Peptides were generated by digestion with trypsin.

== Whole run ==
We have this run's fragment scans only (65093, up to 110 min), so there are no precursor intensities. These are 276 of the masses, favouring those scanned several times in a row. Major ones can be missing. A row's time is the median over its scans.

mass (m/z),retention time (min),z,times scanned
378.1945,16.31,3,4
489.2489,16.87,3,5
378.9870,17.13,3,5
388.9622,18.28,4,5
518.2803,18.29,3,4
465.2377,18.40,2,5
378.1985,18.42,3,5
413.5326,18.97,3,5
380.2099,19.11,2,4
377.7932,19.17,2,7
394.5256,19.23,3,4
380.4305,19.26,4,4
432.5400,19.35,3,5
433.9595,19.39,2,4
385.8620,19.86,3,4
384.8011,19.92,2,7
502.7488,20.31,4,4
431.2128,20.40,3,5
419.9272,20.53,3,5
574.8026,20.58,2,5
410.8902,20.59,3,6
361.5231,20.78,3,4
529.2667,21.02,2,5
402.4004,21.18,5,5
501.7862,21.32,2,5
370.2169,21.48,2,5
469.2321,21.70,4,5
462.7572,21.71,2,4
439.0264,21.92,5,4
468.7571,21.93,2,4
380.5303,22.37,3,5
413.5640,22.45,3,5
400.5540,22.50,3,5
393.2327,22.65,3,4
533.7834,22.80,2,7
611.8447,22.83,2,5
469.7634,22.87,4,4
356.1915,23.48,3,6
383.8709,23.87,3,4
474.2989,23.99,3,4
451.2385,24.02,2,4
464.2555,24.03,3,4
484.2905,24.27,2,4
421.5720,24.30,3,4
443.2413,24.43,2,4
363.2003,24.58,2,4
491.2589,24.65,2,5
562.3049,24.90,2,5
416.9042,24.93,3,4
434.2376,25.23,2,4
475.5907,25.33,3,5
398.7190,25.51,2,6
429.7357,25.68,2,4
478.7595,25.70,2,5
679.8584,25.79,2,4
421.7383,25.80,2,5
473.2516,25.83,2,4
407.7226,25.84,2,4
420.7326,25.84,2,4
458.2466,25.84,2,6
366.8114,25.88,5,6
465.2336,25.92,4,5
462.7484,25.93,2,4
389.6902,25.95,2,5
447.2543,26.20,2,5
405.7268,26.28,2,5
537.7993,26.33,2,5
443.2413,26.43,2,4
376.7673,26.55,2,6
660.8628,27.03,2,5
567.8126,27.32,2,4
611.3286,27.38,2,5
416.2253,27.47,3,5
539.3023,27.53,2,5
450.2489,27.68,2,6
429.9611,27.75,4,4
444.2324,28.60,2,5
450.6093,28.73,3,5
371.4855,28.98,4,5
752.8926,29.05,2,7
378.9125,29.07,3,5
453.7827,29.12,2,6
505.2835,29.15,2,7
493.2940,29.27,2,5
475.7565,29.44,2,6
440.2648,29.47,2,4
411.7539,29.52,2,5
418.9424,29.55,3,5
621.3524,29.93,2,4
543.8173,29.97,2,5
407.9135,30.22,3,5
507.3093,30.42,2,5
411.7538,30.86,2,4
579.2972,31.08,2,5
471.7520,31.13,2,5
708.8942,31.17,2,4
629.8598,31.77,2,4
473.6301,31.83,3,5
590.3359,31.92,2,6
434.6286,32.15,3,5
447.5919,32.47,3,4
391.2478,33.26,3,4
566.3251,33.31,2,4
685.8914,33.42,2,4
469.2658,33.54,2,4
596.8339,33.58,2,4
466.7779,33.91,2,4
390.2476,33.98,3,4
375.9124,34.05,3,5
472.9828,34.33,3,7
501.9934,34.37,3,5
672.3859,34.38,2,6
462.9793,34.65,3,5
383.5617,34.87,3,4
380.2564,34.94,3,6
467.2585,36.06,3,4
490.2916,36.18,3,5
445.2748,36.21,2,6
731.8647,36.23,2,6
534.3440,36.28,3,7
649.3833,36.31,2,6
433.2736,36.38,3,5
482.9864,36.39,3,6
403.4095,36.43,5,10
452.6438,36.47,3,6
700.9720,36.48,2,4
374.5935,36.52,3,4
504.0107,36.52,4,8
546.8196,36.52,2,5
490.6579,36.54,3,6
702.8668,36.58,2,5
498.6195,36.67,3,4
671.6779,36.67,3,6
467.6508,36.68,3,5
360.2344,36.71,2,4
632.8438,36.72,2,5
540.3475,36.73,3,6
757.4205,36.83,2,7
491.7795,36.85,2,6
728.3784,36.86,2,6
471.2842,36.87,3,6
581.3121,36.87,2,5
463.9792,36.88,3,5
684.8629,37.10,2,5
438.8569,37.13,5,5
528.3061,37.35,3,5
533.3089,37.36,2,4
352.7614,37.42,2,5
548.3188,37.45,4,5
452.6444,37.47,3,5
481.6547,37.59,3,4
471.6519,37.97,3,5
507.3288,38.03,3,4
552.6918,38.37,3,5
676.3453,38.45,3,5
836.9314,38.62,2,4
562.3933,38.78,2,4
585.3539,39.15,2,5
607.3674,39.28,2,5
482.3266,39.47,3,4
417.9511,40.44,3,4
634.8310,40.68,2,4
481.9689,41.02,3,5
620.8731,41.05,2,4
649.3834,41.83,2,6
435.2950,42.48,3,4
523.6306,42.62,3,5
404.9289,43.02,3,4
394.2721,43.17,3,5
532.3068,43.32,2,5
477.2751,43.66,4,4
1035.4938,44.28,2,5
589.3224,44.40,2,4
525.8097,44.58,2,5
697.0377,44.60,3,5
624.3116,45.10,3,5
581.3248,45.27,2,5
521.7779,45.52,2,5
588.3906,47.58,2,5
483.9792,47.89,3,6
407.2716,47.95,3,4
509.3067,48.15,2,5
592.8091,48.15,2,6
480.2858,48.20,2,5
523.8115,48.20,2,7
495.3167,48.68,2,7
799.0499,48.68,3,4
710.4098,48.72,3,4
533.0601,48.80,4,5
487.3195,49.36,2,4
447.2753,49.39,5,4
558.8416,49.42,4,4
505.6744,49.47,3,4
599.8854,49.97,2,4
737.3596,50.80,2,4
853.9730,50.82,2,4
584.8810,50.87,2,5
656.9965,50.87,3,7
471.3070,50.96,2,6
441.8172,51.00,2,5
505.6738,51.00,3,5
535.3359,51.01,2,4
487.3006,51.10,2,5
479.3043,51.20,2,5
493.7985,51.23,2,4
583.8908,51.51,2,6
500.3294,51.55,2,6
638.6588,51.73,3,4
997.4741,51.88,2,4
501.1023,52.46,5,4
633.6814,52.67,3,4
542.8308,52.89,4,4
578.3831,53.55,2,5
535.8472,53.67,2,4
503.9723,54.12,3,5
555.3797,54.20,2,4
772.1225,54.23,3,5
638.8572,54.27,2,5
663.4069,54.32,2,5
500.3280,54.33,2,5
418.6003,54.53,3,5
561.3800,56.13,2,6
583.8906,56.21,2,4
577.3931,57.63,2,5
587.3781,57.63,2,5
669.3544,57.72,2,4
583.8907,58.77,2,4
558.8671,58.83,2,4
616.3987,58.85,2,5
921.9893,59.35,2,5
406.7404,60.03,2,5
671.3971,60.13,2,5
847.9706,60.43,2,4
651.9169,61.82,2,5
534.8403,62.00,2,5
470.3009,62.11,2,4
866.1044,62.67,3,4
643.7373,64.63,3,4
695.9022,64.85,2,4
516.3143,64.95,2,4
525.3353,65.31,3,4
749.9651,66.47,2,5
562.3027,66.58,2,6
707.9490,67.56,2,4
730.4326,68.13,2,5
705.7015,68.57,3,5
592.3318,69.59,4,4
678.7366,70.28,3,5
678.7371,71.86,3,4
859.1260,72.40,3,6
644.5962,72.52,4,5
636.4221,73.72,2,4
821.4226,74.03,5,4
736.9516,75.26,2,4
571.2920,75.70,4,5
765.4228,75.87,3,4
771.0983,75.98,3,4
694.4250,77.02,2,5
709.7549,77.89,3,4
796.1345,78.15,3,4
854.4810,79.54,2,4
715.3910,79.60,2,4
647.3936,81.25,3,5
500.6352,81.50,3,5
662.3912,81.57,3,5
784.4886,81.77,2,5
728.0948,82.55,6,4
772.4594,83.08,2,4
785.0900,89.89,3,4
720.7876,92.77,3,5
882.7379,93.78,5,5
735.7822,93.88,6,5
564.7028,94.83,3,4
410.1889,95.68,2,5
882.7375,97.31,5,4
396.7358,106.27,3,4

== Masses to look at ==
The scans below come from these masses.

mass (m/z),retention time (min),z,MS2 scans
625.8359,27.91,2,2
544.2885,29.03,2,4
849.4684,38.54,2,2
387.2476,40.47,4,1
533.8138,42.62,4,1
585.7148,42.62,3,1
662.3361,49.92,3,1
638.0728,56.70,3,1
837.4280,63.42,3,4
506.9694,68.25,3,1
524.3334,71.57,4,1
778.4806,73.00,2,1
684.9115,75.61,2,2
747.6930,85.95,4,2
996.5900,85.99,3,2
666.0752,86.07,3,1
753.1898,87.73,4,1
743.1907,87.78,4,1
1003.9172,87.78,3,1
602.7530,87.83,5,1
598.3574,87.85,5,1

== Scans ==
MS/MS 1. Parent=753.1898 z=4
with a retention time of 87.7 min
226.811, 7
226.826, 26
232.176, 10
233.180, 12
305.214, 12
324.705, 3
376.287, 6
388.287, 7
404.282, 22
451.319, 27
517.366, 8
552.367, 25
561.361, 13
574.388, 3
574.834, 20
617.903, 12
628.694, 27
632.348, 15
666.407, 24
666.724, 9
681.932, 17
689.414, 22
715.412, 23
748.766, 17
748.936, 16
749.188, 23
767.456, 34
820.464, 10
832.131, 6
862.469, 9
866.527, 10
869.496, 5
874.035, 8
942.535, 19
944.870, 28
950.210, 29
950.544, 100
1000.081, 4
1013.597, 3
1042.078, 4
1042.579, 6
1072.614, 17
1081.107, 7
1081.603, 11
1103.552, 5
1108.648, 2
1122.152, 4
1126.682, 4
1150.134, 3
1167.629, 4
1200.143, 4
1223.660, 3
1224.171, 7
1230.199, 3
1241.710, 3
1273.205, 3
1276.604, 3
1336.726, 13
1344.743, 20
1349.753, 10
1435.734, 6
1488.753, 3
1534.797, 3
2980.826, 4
Interpretation: (+304.21)-VLGDK(+304.21)IQLVGDDLFVTNTK(+304.21) + a sodium ion in place of a proton (+21.982 Da) (site open) 90%
Explained peaks: 305.214: whole tag, 324.705: y3-H2O++, 376.287: a1+, 404.282: b1+, 451.319: y1+, 517.366: b2+, 552.367: y2+, 561.361: b5++, 574.388: b3+, 617.903: b6++, 632.348: y8++, 666.407: y3+, 681.932: b7++, 689.414: b4+, 748.936: p-NH3++++, 749.188: p-NH3++++ iso1, 767.456: y4+, 866.527: y5+, 869.496: y18+++, 874.035: b11++, 942.535: b12++, 1013.597: y6+, 1072.614: b14++, 1122.152: b15++, 1126.682: y7+, 1435.734: y10+, 1534.797: y11+

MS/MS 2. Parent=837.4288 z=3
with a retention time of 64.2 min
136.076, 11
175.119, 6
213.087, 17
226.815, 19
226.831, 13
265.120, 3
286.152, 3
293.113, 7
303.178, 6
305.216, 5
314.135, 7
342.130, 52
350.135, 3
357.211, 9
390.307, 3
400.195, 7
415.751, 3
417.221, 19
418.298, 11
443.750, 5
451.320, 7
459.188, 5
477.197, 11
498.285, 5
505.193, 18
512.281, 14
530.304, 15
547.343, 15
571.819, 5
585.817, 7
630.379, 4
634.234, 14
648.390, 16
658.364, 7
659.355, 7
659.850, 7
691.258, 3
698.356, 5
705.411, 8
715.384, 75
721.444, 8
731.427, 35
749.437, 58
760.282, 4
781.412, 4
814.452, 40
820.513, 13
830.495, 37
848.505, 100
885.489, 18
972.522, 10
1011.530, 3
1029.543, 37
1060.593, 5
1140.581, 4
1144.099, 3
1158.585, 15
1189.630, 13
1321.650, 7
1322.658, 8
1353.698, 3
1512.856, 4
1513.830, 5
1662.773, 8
Interpretation: (+304.21)-LETTVPDEYQ(+0.98)GSAVGQINQR 99%
Explained peaks: 136.076: Y immonium, 175.119: y1+, 213.087: internal PD, 265.120: internal EY-CO, 286.152: y2-NH3+, 293.113: internal EY, 303.178: y2+, 305.216: whole tag, 342.130: internal PDE, 350.135: internal YQ(+0.98)G, 390.307: a1+, 400.195: y3-NH3+, 417.221: y3+, 418.298: b1+, 505.193: internal PDEY, 530.304: y4+, 547.343: b2+, 630.379: b3-H2O+, 634.234: internal PDEYQ(+0.98), 648.390: b3+, 658.364: y5+, 691.258: internal PDEYQ(+0.98)G, 698.356: y6-NH3+, 715.384: y6+, 721.444: a4+, 731.427: b4-H2O+, 749.437: b4+, 814.452: y7+, 820.513: a5+, 830.495: b5-H2O+, 848.505: b5+, 885.489: y8+, 972.522: y9+, 1011.530: y10-H2O+, 1029.543: y10+, 1060.593: b7+, 1140.581: y11-H2O+, 1158.585: y11+, 1189.630: b8+, 1321.650: y12+, 1322.658: y12+ iso1, 1662.773: y15+

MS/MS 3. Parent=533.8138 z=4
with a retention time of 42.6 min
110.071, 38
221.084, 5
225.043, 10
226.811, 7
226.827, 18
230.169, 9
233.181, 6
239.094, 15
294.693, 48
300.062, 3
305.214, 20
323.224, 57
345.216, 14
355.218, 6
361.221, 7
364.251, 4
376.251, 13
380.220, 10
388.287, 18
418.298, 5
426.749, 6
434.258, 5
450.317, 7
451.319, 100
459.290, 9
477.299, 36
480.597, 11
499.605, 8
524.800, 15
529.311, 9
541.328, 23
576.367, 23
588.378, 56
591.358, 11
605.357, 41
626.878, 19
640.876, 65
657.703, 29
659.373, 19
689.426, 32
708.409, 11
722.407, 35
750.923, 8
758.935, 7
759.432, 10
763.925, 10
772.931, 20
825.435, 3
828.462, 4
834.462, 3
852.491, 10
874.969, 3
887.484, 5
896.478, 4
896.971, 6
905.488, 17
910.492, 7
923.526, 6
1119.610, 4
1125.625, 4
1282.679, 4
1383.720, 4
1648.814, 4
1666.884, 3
Interpretation: (+304.21)-HLEIRVMPYTHK(+304.21) 90%
Explained peaks: 110.071: H immonium, 294.693: y2++, 305.214: whole tag, 345.216: y3++, 426.749: y4++, 451.319: y1+, 477.299: b5++, 529.311: p-H2O++++, 588.378: y2+, 640.876: b8++, 659.373: y8-H2O++, 689.426: y3+, 722.407: b9++, 763.925: b10-H2O++, 772.931: b10++, 852.491: y4+

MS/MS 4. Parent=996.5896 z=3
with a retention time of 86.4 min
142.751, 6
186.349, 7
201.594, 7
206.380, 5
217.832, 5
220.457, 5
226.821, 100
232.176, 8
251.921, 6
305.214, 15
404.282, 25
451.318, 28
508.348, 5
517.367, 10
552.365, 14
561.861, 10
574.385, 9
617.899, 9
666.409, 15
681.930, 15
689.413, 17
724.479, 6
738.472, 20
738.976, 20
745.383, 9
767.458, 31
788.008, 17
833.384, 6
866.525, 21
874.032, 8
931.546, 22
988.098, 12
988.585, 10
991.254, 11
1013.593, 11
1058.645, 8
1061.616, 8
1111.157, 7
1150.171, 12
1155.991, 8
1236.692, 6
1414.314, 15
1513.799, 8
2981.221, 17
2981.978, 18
Against scan 1, the neutral mass is about 21.98 Da lighter. Recurring here: scan 1's b7++, b11++, y1+, y2+, y3+, y4+, y5+ and y6+. Moved by the same mass, divided by the ion's charge: scan 1's b12++ to 931.546, b14++ to 1061.616, b15++ to 1111.157.
Interpretation: (+304.21)-VLGDK(+304.21)IQLVGDDLFVTNTK(+304.21) 99%
Explained peaks: 305.214: whole tag, 404.282: b1+, 451.318: y1+, 517.367: b2+, 552.365: y2+, 574.385: b3+, 617.899: b6++, 666.409: y3+, 681.930: b7++, 689.413: b4+, 738.472: b8++, 738.976: b8++ iso1, 767.458: y4+, 788.008: b9++, 866.525: y5+, 874.032: b11++, 931.546: b12++, 988.098: b13++, 1013.593: y6+, 1061.616: b14++, 1111.157: b15++, 1150.171: y15++

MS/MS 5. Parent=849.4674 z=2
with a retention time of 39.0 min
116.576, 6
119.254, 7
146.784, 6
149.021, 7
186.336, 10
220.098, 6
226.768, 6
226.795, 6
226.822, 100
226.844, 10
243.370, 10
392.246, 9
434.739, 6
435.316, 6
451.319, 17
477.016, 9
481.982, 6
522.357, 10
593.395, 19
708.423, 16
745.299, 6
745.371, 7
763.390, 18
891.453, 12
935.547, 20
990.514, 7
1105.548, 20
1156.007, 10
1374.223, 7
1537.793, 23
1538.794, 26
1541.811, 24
Interpretation: (+304.21)-SQQN(+0.98)GAVDAAK(+304.21) 95%
Explained peaks: 392.246: b1+, 451.319: y1+, 522.357: y2+, 593.395: y3+, 708.423: y4+, 763.390: b4+, 891.453: b6+, 935.547: y7+, 990.514: b7+, 1105.548: b8+

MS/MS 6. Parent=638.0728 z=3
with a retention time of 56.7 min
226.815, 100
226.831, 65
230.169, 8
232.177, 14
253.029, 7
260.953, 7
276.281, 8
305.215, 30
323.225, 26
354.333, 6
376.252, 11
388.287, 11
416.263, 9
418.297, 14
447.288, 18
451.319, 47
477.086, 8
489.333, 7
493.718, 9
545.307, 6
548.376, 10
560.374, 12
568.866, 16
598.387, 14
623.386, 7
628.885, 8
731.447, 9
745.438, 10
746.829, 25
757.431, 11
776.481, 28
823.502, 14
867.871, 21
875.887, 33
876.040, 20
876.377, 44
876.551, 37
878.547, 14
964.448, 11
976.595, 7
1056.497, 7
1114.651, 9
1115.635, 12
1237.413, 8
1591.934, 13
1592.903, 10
Interpretation: (+304.21)-AALSGK(+304.21)PLDK(+304.21) 75%
Explained peaks: 305.215: whole tag, 376.252: b1+, 447.288: b2+, 451.319: y1+, 560.374: b3+, 568.866: b6++, 731.447: b9++, 776.481: y4+

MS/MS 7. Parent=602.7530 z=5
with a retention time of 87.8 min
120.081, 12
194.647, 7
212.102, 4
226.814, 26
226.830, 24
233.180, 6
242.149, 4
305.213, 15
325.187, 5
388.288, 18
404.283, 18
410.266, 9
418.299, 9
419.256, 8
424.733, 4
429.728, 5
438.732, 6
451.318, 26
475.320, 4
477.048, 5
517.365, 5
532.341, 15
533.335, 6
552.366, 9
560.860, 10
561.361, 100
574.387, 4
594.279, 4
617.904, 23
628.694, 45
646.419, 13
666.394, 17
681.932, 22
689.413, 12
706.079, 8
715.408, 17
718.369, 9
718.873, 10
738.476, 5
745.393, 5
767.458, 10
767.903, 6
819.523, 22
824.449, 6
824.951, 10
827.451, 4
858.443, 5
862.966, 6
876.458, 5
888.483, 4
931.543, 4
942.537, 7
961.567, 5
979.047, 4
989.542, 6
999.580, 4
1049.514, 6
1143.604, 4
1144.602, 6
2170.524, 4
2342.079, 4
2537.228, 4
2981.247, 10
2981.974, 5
The same neutral mass as scan 1, in a different charge state and at about the same time. A modification may sit on another residue here, which would move the fragments between the two sites. Shared peaks include scan 1's b4+, b5++, b6++, b7++, b12++, y1+, y2+ and y4+.
Interpretation: (+304.21)-VLGDK(+304.21)IQLVGDDLFVTNTK(+304.21), carrying a sodium ion in place of a proton (+21.982 Da) at an undetermined site 90%
Explained peaks: 120.081: F immonium, 305.213: whole tag, 404.283: b1+, 451.318: y1+, 517.365: b2+, 552.366: y2+, 561.361: b5++, 574.387: b3+, 617.904: b6++, 681.932: b7++, 689.413: b4+, 718.369: y10++, 718.873: y10++ iso1, 738.476: b8++, 767.458: y4+, 767.903: y11++, 824.449: y12++, 824.951: y12++ iso1, 888.483: y13++, 942.537: b12++

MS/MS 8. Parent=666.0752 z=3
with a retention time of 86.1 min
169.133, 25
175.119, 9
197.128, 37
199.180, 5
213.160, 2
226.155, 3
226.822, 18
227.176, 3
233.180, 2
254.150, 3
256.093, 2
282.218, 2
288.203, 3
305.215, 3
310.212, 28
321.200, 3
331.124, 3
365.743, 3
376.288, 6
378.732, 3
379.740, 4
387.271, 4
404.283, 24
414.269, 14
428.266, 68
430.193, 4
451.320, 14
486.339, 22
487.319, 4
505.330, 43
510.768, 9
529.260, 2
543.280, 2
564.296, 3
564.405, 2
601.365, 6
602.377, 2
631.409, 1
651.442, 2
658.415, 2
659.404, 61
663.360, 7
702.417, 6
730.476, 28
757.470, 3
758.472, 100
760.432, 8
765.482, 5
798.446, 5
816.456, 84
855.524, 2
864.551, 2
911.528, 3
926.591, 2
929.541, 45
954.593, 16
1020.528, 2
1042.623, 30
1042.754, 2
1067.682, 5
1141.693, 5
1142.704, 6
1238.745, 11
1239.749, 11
Interpretation: (+304.21)-VTPGVPVLIGGTDVVLR 99%
Explained peaks: 169.133: internal VP-CO, 175.119: y1+, 197.128: internal VP, 199.180: internal LI-CO, 213.160: internal VL, 227.176: internal LI, 254.150: internal PGV, 288.203: y2+, 305.215: whole tag, 310.212: internal PVL, 331.124: internal GGTD, 376.288: a1+, 387.271: y3+, 404.283: b1+, 486.339: y4+, 487.319: b2-H2O+, 505.330: b2+, 601.365: y5+, 602.377: b3+, 631.409: a4+, 659.404: b4+, 702.417: y6+, 730.476: a5+, 758.472: b5+, 798.446: y8-H2O+, 816.456: y8+, 855.524: b6+, 911.528: y9-H2O+, 929.541: y9+, 954.593: b7+, 1042.623: y10+, 1067.682: b8+, 1141.693: y11+, 1142.704: y11+ iso1, 1238.745: y12+, 1239.749: y12+ iso1

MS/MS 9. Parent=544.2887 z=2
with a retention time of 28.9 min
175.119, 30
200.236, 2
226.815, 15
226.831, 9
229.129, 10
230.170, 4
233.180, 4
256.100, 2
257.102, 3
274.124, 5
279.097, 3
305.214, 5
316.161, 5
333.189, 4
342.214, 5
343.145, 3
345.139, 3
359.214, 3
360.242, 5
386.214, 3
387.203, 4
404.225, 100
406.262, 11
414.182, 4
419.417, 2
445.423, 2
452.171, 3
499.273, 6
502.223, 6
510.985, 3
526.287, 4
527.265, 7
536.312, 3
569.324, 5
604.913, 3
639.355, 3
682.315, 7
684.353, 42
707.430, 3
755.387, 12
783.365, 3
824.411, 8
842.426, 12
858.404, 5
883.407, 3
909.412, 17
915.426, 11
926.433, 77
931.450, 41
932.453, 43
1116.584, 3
Interpretation: (+304.21)-TYDASAR 99%
Explained peaks: 175.119: y1+, 229.129: y2-NH3+, 279.097: internal YD, 305.214: whole tag, 316.161: y3-NH3+, 333.189: y3+, 345.139: internal DASA, 386.214: y4-H2O+, 404.225: y4+, 406.262: b1+, 502.223: y5-NH3+, 569.324: b2+, 682.315: y6+, 684.353: b3+, 755.387: b4+, 824.411: b5-H2O+, 842.426: b5+

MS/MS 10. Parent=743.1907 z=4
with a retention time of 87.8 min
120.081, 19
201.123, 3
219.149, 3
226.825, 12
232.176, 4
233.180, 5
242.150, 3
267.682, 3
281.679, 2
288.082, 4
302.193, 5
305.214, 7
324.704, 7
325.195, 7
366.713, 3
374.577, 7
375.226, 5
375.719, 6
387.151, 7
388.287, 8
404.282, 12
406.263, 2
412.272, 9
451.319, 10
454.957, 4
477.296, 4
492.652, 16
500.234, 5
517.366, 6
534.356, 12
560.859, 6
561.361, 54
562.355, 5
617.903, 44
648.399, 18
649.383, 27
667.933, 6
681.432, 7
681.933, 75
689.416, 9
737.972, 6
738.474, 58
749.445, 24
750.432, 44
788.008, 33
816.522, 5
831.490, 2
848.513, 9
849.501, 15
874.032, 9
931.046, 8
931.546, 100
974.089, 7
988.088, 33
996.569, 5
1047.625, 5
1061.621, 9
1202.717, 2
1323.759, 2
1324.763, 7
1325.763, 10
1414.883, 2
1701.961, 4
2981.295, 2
Compared with scan 4, the neutral mass is about 18.01 Da lighter. Shared peaks include scan 4's b7++, b8++, b9++, b11++, b12++, b13++, b14++ and y1+. Shifted by that mass: scan 4's y2+ to 534.356, y3+ to 648.399, y4+ to 749.445, y5+ to 848.513.
Interpretation: (+304.21)-VLGDK(+304.21)IQLVGDDLFVTNT(-18.01)K(+304.21) 90%
Explained peaks: 120.081: F immonium, 201.123: internal VT, 242.150: internal IQ, 267.682: y2++, 288.082: internal GDD, 305.214: whole tag, 324.704: y3++, 366.713: y4-NH3++, 375.226: y4++, 387.151: internal VGDD, 404.282: b1+, 451.319: y1+, 517.366: b2+, 534.356: y2+, 561.361: b5++, 617.903: b6++, 648.399: y3+, 681.933: b7++, 689.416: b4+, 738.474: b8++, 749.445: y4+, 788.008: b9++, 816.522: b10++, 831.490: y5-NH3+, 848.513: y5+, 874.032: b11++, 931.546: b12++, 988.088: b13++, 1061.621: b14++

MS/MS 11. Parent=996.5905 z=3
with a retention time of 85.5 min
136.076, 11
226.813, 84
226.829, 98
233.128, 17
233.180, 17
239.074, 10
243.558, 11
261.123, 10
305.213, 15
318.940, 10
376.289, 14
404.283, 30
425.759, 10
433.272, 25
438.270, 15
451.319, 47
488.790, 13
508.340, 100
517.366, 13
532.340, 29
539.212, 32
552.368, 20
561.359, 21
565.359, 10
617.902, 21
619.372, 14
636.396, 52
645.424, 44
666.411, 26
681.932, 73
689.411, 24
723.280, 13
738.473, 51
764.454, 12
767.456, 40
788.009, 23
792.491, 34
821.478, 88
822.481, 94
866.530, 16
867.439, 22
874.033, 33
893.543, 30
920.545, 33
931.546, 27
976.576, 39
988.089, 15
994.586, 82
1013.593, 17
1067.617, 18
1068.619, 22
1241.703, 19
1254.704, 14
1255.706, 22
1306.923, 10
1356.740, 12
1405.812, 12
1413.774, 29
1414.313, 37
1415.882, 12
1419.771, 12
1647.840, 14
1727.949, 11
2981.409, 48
The same precursor as scan 4. Recurring here: that scan's b12++, b13++, y1+, y2+, y3+, y4+, y5+ and y6+.
Interpretation: (+304.21)-VLGDK(+304.21)IQLVGDDLFVTNTK(+304.21) 99%
Explained peaks: 305.213: whole tag, 376.289: a1+, 404.283: b1+, 451.319: y1+, 517.366: b2+, 552.368: y2+, 561.359: b5++, 617.902: b6++, 666.411: y3+, 681.932: b7++, 689.411: b4+, 738.473: b8++, 767.456: y4+, 788.009: b9++, 866.530: y5+, 874.033: b11++, 931.546: b12++, 988.089: b13++, 1013.593: y6+, 1241.703: y8+, 1356.740: y9+
Looks chimeric with: (+304.21)-QVLFTTPYYDNSALFVGQQGK(+304.21) (3+, m/z 995.54): 508.340: y2+, 532.340: b2+, 636.396: y3+, 645.424: b3+, 764.454: y4+, 792.491: b4+, 821.478: y5+, 893.543: b5+, 920.545: y6+, 994.586: b6+, 1067.617: y7+, 1254.704: b8+

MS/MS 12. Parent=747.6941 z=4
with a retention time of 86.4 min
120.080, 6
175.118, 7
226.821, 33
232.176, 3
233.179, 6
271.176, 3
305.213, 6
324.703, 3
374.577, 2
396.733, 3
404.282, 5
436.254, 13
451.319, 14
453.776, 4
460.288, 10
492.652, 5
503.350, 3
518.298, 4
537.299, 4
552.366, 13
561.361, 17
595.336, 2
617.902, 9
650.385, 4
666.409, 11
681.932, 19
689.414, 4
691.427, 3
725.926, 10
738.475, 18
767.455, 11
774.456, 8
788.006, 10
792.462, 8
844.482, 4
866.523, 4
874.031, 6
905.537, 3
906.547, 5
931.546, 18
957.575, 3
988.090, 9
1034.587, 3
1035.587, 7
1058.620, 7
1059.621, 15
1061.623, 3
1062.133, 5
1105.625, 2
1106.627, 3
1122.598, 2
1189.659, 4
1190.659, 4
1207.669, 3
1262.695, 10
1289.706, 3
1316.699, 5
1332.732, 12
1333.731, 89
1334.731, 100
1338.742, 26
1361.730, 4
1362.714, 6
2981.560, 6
The same neutral mass as scan 4, at another charge and at about the same time. The peaks in common include scan 4's b12++, b13++, b14++, y1+, y2+, y3+, y4+ and y5+.
Interpretation: (+304.21)-VLGDK(+304.21)IQLVGDDLFVTNTK(+304.21) 99%
Explained peaks: 120.080: F immonium, 305.213: whole tag, 324.703: y3-H2O++, 404.282: b1+, 451.319: y1+, 552.366: y2+, 561.361: b5++, 617.902: b6++, 666.409: y3+, 681.932: b7++, 689.414: b4+, 738.475: b8++, 767.455: y4+, 788.006: b9++, 866.523: y5+, 874.031: b11++, 931.546: b12++, 988.090: b13++, 1061.623: b14++, 1062.133: b14++ iso1

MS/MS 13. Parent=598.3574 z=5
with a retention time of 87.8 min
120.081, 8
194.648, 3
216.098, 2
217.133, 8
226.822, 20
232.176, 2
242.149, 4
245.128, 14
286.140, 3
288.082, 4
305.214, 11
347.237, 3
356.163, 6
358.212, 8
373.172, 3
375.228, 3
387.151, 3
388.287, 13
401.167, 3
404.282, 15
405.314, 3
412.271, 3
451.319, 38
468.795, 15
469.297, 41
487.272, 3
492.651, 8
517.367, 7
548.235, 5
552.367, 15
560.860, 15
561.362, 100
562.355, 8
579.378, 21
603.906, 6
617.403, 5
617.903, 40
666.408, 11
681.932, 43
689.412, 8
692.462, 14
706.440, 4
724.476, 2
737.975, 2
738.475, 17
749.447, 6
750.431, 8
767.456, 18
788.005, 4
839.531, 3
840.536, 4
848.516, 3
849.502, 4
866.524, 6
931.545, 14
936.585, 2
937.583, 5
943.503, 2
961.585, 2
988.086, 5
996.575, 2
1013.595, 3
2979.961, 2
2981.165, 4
Same neutral mass as scan 11, at another charge, but 2 min later. The peaks in common include scan 11's b12++, b13++, y1+, y2+, y3+, y4+, y5+ and y6+.
Interpretation: (+304.21)-VLGDK(+304.21)IQLVGDDLFVTNTK(+304.21) 99%
Explained peaks: 120.081: F immonium, 216.098: internal TN, 242.149: internal IQ, 286.140: internal LGD, 288.082: internal GDD, 305.214: whole tag, 375.228: y4-H2O++, 387.151: internal VGDD, 401.167: internal GDDL, 404.282: b1+, 451.319: y1+, 517.367: b2+, 552.367: y2+, 561.362: b5++, 617.903: b6++, 666.408: y3+, 681.932: b7++, 689.412: b4+, 738.475: b8++, 749.447: y4-H2O+, 750.431: y4-NH3+, 767.456: y4+, 788.005: b9++, 848.516: y5-H2O+, 849.502: y5-NH3+, 866.524: y5+, 931.545: b12++, 988.086: b13++, 996.575: y6-NH3+, 1013.595: y6+

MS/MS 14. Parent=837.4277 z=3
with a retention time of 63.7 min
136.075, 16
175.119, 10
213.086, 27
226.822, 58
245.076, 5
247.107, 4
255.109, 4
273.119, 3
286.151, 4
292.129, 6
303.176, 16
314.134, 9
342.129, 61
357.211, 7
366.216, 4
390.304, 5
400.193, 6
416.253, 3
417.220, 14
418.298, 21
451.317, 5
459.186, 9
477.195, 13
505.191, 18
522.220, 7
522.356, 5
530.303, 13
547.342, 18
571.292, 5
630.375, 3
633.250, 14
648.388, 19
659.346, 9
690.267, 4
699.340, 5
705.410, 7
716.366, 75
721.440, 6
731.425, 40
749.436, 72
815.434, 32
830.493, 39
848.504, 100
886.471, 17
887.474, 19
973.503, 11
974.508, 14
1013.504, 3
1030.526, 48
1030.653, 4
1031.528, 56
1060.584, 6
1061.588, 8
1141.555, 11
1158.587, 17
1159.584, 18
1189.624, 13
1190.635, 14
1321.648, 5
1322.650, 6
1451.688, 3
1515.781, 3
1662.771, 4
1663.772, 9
The same precursor as scan 2. A modification may sit on another residue here, which would move the fragments between the two sites. The peaks in common include scan 2's b8+, y1+, y2+, y3+, y4+, y11+, y12+ and y15+.
Interpretation: (+304.21)-LETTVPDEYQGSAVGQ(+0.98)INQR 99%
Explained peaks: 136.075: Y immonium, 175.119: y1+, 213.086: internal PD, 245.076: internal DE, 255.109: internal QGS-H2O, 273.119: internal QGS, 286.151: y2-NH3+, 292.129: internal YQ, 303.176: y2+, 342.129: internal PDE, 390.304: a1+, 400.193: y3-NH3+, 417.220: y3+, 418.298: b1+, 505.191: internal PDEY, 530.303: y4+, 547.342: b2+, 630.375: b3-H2O+, 633.250: internal PDEYQ, 648.388: b3+, 659.346: y5+, 690.267: internal PDEYQG, 699.340: y6-NH3+, 716.366: y6+, 721.440: a4+, 731.425: b4-H2O+, 749.436: b4+, 815.434: y7+, 830.493: b5-H2O+, 848.504: b5+, 886.471: y8+, 887.474: y8+ iso1, 973.503: y9+, 1013.504: y10-NH3+, 1030.526: y10+, 1031.528: y10+ iso1, 1060.584: b7+, 1141.555: y11-NH3+, 1158.587: y11+, 1159.584: y11+ iso1, 1189.624: b8+, 1190.635: b8+ iso1, 1321.648: y12+, 1322.650: y12+ iso1, 1662.771: y15+

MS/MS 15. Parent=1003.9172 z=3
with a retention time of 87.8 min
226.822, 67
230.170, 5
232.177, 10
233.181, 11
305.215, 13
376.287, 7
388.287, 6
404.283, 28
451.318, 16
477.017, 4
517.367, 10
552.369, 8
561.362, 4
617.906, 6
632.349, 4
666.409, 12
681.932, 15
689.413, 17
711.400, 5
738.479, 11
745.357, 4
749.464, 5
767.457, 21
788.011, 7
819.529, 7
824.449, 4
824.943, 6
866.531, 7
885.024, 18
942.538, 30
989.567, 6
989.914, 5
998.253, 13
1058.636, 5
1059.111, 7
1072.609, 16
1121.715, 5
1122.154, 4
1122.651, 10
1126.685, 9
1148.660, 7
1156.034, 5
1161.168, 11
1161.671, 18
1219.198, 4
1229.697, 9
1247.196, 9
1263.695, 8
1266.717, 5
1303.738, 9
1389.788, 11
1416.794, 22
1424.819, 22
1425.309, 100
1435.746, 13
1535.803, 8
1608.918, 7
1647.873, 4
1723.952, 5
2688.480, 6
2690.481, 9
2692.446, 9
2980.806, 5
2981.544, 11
The same neutral mass as scan 1, in a different charge state and at about the same time. The peaks in common include that scan's y1+, y2+, y3+, y4+, y5+, y7+, y8++ and y10+.
Interpretation: (+304.21)-VLGDK(+304.21)IQLVGDDLFVTNTK(+304.21), carrying a sodium ion in place of a proton (+21.982 Da) at an undetermined site 90%
Explained peaks: 305.215: whole tag, 376.287: a1+, 404.283: b1+, 451.318: y1+, 517.367: b2+, 552.369: y2+, 561.362: b5++, 617.906: b6++, 632.349: y8++, 666.409: y3+, 681.932: b7++, 689.413: b4+, 738.479: b8++, 767.457: y4+, 788.011: b9++, 824.449: y12++, 824.943: y12++ iso1, 866.531: y5+, 942.538: b12++, 998.253: p-NH3+++, 1072.609: b14++, 1121.715: b5+, 1122.154: b15++, 1122.651: b15++ iso1, 1126.685: y7+, 1161.168: y15++, 1161.671: y15++ iso1, 1229.697: b17++, 1247.196: y17++, 1263.695: y8+, 1303.738: y18++, 1435.746: y10+, 1647.873: y12+

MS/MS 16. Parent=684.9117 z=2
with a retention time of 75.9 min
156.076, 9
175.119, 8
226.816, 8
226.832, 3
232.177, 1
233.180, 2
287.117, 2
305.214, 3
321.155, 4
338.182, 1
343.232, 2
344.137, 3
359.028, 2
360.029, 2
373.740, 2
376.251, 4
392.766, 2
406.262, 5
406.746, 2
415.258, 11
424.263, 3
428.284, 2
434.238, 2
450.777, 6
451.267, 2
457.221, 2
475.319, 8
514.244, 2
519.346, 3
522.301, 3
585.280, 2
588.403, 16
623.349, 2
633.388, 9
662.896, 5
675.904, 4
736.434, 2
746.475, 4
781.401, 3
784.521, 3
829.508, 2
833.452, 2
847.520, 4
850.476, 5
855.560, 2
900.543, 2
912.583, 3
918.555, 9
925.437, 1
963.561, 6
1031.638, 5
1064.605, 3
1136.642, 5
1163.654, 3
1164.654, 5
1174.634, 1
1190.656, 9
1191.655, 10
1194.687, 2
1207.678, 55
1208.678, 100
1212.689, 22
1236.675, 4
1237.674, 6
Interpretation: (+304.21)-TLNLTALYR 99%
Explained peaks: 175.119: y1+, 305.214: whole tag, 321.155: y2-NH3+, 338.182: y2+, 406.262: b1+, 434.238: y3-NH3+, 451.267: y3+, 519.346: b2+, 522.301: y4+, 623.349: y5+, 633.388: b3+, 675.904: p-H2O++, 736.434: y6+, 746.475: b4+, 829.508: b5-H2O+, 833.452: y7-NH3+, 847.520: b5+, 850.476: y7+, 900.543: b6-H2O+, 918.555: b6+, 963.561: y8+, 1031.638: b7+

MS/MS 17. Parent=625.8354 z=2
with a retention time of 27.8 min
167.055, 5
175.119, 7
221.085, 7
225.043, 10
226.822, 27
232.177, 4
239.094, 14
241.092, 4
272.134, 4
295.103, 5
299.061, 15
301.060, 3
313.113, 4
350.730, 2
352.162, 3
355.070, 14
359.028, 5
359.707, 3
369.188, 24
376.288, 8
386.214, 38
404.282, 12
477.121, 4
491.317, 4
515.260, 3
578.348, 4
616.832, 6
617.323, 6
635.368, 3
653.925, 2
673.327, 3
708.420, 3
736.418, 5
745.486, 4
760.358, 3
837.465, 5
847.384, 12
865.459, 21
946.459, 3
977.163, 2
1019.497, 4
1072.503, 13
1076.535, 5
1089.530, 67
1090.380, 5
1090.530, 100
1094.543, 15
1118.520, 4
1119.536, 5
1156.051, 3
Interpretation: (+304.21)-VSSGTEPNR 99%
Explained peaks: 175.119: y1+, 272.134: y2-NH3+, 369.188: y3-NH3+, 376.288: a1+, 386.214: y3+, 404.282: b1+, 491.317: b2+, 515.260: y4+, 578.348: b3+, 616.832: p-H2O++, 617.323: p-NH3++, 635.368: b4+, 673.327: y6+, 708.420: a5+, 736.418: b5+, 760.358: y7+, 837.465: a6+, 847.384: y8+, 865.459: b6+

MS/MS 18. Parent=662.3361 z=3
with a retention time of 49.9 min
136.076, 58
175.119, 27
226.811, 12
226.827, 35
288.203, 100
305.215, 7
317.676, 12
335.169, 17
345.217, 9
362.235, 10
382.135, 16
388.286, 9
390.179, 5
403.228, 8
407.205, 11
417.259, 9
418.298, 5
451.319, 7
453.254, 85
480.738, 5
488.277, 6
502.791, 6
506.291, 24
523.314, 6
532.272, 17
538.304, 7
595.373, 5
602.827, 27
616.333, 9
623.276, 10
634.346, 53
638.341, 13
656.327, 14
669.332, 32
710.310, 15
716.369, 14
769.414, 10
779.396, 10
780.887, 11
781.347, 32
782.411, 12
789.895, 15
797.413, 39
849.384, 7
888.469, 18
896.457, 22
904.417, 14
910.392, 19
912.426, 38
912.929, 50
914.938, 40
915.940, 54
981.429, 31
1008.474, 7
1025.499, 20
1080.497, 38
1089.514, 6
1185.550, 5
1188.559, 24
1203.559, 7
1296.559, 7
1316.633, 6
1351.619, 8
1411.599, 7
Interpretation: (+304.21)-IRDTDVAQ(+0.98)ASSEMTR 99%
Explained peaks: 175.119: y1+, 305.215: whole tag, 345.217: b3++, 390.179: y3-NH3+, 407.205: y3+, 418.298: b1+, 453.254: b5++, 502.791: b6++, 538.304: b7++, 602.827: b8++, 623.276: y5+, 638.341: b9++, 656.327: p-H2O+++, 710.310: y6+, 716.369: b11-H2O++, 780.887: b12-H2O++, 781.347: y7+, 789.895: b12++, 888.469: b5-NH3+, 910.392: y8+, 981.429: y9+, 1080.497: y10+, 1296.559: y12+, 1411.599: y13+

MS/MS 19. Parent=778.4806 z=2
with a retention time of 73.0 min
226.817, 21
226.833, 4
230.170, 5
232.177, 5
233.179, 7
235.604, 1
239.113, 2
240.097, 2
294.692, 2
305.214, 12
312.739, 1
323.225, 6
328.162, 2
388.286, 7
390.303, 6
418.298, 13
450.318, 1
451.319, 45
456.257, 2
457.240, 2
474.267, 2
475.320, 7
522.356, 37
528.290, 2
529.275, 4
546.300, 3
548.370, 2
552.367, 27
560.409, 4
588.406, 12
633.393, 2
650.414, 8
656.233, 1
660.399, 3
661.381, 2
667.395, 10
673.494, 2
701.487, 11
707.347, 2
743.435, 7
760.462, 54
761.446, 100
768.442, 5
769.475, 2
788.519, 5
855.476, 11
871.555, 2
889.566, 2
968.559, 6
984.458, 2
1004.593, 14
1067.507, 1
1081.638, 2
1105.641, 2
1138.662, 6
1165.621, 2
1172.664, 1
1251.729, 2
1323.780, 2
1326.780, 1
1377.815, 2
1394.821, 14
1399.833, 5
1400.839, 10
Interpretation: (+304.21)-LGLLSTN(+0.98)TK(+304.21) 99%
Explained peaks: 305.214: whole tag, 390.303: a1+, 418.298: b1+, 451.319: y1+, 475.320: b2+, 552.367: y2+, 560.409: a3+, 588.406: b3+, 667.395: y3+, 673.494: a4+, 701.487: b4+, 768.442: y4+, 769.475: p-H2O++, 788.519: b5+, 855.476: y5+, 871.555: b6-H2O+, 889.566: b6+, 968.559: y6+, 1004.593: b7+, 1081.638: y7+, 1105.641: b8+, 1138.662: y8+

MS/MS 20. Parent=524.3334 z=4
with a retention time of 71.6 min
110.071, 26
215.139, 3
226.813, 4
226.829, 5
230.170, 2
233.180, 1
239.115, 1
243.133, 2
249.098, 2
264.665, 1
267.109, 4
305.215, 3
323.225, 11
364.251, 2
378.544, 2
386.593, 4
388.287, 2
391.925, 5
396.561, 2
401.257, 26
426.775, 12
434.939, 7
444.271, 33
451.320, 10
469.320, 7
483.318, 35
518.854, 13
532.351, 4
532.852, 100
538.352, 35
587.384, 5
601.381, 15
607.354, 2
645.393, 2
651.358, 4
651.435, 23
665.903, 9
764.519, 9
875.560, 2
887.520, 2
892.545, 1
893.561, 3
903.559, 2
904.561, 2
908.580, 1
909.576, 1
Interpretation: (+304.21)-DK(+304.21)LVHEILSK(+304.21) 99%
Explained peaks: 110.071: H immonium, 215.139: internal EI-CO, 239.115: internal HE-CO, 243.133: internal EI, 249.098: internal HE-H2O, 267.109: internal HE, 305.215: whole tag, 401.257: b5+++, 426.775: b2++, 444.271: b6+++, 451.320: y1+, 483.318: b3++, 532.852: b4++, 538.352: y2+, 601.381: b5++, 651.435: y3+, 665.903: b6++, 764.519: y4+, 875.560: y5-H2O+, 893.561: y5+

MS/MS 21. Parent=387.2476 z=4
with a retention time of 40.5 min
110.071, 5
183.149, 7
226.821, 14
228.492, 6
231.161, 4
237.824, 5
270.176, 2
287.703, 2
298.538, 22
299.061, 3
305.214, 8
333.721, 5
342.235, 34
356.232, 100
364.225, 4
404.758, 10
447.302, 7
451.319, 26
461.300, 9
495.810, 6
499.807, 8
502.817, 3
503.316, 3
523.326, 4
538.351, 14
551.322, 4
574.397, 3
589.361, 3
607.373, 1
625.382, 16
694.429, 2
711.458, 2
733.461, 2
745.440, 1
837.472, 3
Interpretation: (+304.21)-RLHPLSSK(+304.21) 99%
Explained peaks: 110.071: H immonium, 231.161: b1++, 237.824: b3+++, 270.176: b4+++, 287.703: b2++, 305.214: whole tag, 356.232: b3++, 404.758: b4++, 451.319: y1+, 461.300: b5++, 495.810: b6-H2O++, 538.351: y2+, 574.397: b2+, 607.373: y3-H2O+, 625.382: y3+, 694.429: b3-NH3+, 711.458: b3+

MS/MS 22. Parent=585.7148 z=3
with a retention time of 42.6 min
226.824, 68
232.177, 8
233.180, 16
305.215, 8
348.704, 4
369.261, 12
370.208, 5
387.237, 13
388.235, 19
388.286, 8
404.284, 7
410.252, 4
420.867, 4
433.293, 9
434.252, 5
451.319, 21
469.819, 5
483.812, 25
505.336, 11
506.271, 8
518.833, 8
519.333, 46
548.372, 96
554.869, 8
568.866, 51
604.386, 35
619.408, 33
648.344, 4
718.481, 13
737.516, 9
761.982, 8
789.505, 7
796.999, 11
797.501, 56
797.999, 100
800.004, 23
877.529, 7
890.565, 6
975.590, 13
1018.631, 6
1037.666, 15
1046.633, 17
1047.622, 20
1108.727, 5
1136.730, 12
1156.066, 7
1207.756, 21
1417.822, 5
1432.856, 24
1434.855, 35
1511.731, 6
Interpretation: (+304.21)-K(+304.21)QTAVAPK(+304.21) 99%
Explained peaks: 305.215: whole tag, 369.261: b1++, 433.293: b2++, 451.319: y1+, 483.812: b3++, 519.333: b4++, 548.372: y2+, 568.866: b5++, 604.386: b6++, 619.408: y3+, 718.481: y4+, 737.516: b1+, 789.505: y5+, 890.565: y6+, 1018.631: y7+, 1037.666: b4+, 1108.727: a5+, 1136.730: b5+, 1207.756: b6+

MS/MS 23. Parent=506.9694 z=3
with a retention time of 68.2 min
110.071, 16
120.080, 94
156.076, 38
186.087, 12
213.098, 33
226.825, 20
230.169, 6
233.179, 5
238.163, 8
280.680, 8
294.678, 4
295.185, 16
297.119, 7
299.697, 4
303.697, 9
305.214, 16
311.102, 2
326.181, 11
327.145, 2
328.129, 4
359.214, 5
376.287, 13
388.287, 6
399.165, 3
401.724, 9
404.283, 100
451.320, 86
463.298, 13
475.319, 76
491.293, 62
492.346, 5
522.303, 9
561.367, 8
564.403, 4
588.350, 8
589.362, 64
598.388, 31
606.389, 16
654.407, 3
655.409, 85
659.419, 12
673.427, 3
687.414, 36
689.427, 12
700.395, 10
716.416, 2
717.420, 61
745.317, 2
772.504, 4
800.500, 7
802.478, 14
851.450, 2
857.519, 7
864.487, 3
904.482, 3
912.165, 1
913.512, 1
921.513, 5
Interpretation: (+304.21)-VANQFGFK(+304.21) 99%
Explained peaks: 120.080: F immonium, 186.087: internal AN, 299.697: y2++, 305.214: whole tag, 376.287: a1+, 404.283: b1+, 451.320: y1+, 475.319: b2+, 561.367: a3+, 589.362: b3+, 598.388: y2+, 655.409: y3+, 689.427: a4+, 700.395: b4-NH3+, 717.420: b4+, 802.478: y4+, 864.487: b5+, 904.482: b6-NH3+, 913.512: y5-NH3+, 921.513: b6+

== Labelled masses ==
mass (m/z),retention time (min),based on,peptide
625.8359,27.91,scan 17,(+304.21)-VSSGTEPNR
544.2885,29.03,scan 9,(+304.21)-TYDASAR
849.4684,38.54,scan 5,(+304.21)-SQQN(+0.98)GAVDAAK(+304.21)
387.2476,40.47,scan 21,(+304.21)-RLHPLSSK(+304.21)
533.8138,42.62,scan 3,(+304.21)-HLEIRVMPYTHK(+304.21)
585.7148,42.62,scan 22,(+304.21)-K(+304.21)QTAVAPK(+304.21)
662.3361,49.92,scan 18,(+304.21)-IRDTDVAQ(+0.98)ASSEMTR
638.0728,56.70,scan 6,(+304.21)-AALSGK(+304.21)PLDK(+304.21) (uncertain)
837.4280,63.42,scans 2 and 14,(+304.21)-LETTVPDEYQ(+0.98)GSAVGQINQR
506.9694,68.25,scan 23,(+304.21)-VANQFGFK(+304.21)
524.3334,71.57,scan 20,(+304.21)-DK(+304.21)LVHEILSK(+304.21)
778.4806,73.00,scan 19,(+304.21)-LGLLSTN(+0.98)TK(+304.21)
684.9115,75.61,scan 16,(+304.21)-TLNLTALYR
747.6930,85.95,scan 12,(+304.21)-VLGDK(+304.21)IQLVGDDLFVTNTK(+304.21)
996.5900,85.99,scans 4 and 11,(+304.21)-VLGDK(+304.21)IQLVGDDLFVTNTK(+304.21)
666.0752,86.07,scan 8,(+304.21)-VTPGVPVLIGGTDVVLR
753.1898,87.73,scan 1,(+304.21)-VLGDK(+304.21)IQLVGDDLFVTNTK(+304.21) + a sodium ion in place of a proton (+21.982 Da) (site open)
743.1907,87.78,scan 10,(+304.21)-VLGDK(+304.21)IQLVGDDLFVTNT(-18.01)K(+304.21)
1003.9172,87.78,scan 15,"(+304.21)-VLGDK(+304.21)IQLVGDDLFVTNTK(+304.21) plus a sodium ion in place of a proton (+21.982 Da), site not determined"
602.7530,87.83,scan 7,(+304.21)-VLGDK(+304.21)IQLVGDDLFVTNTK(+304.21) with a sodium ion in place of a proton (+21.982 Da); the site is not settled
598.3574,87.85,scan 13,(+304.21)-VLGDK(+304.21)IQLVGDDLFVTNTK(+304.21)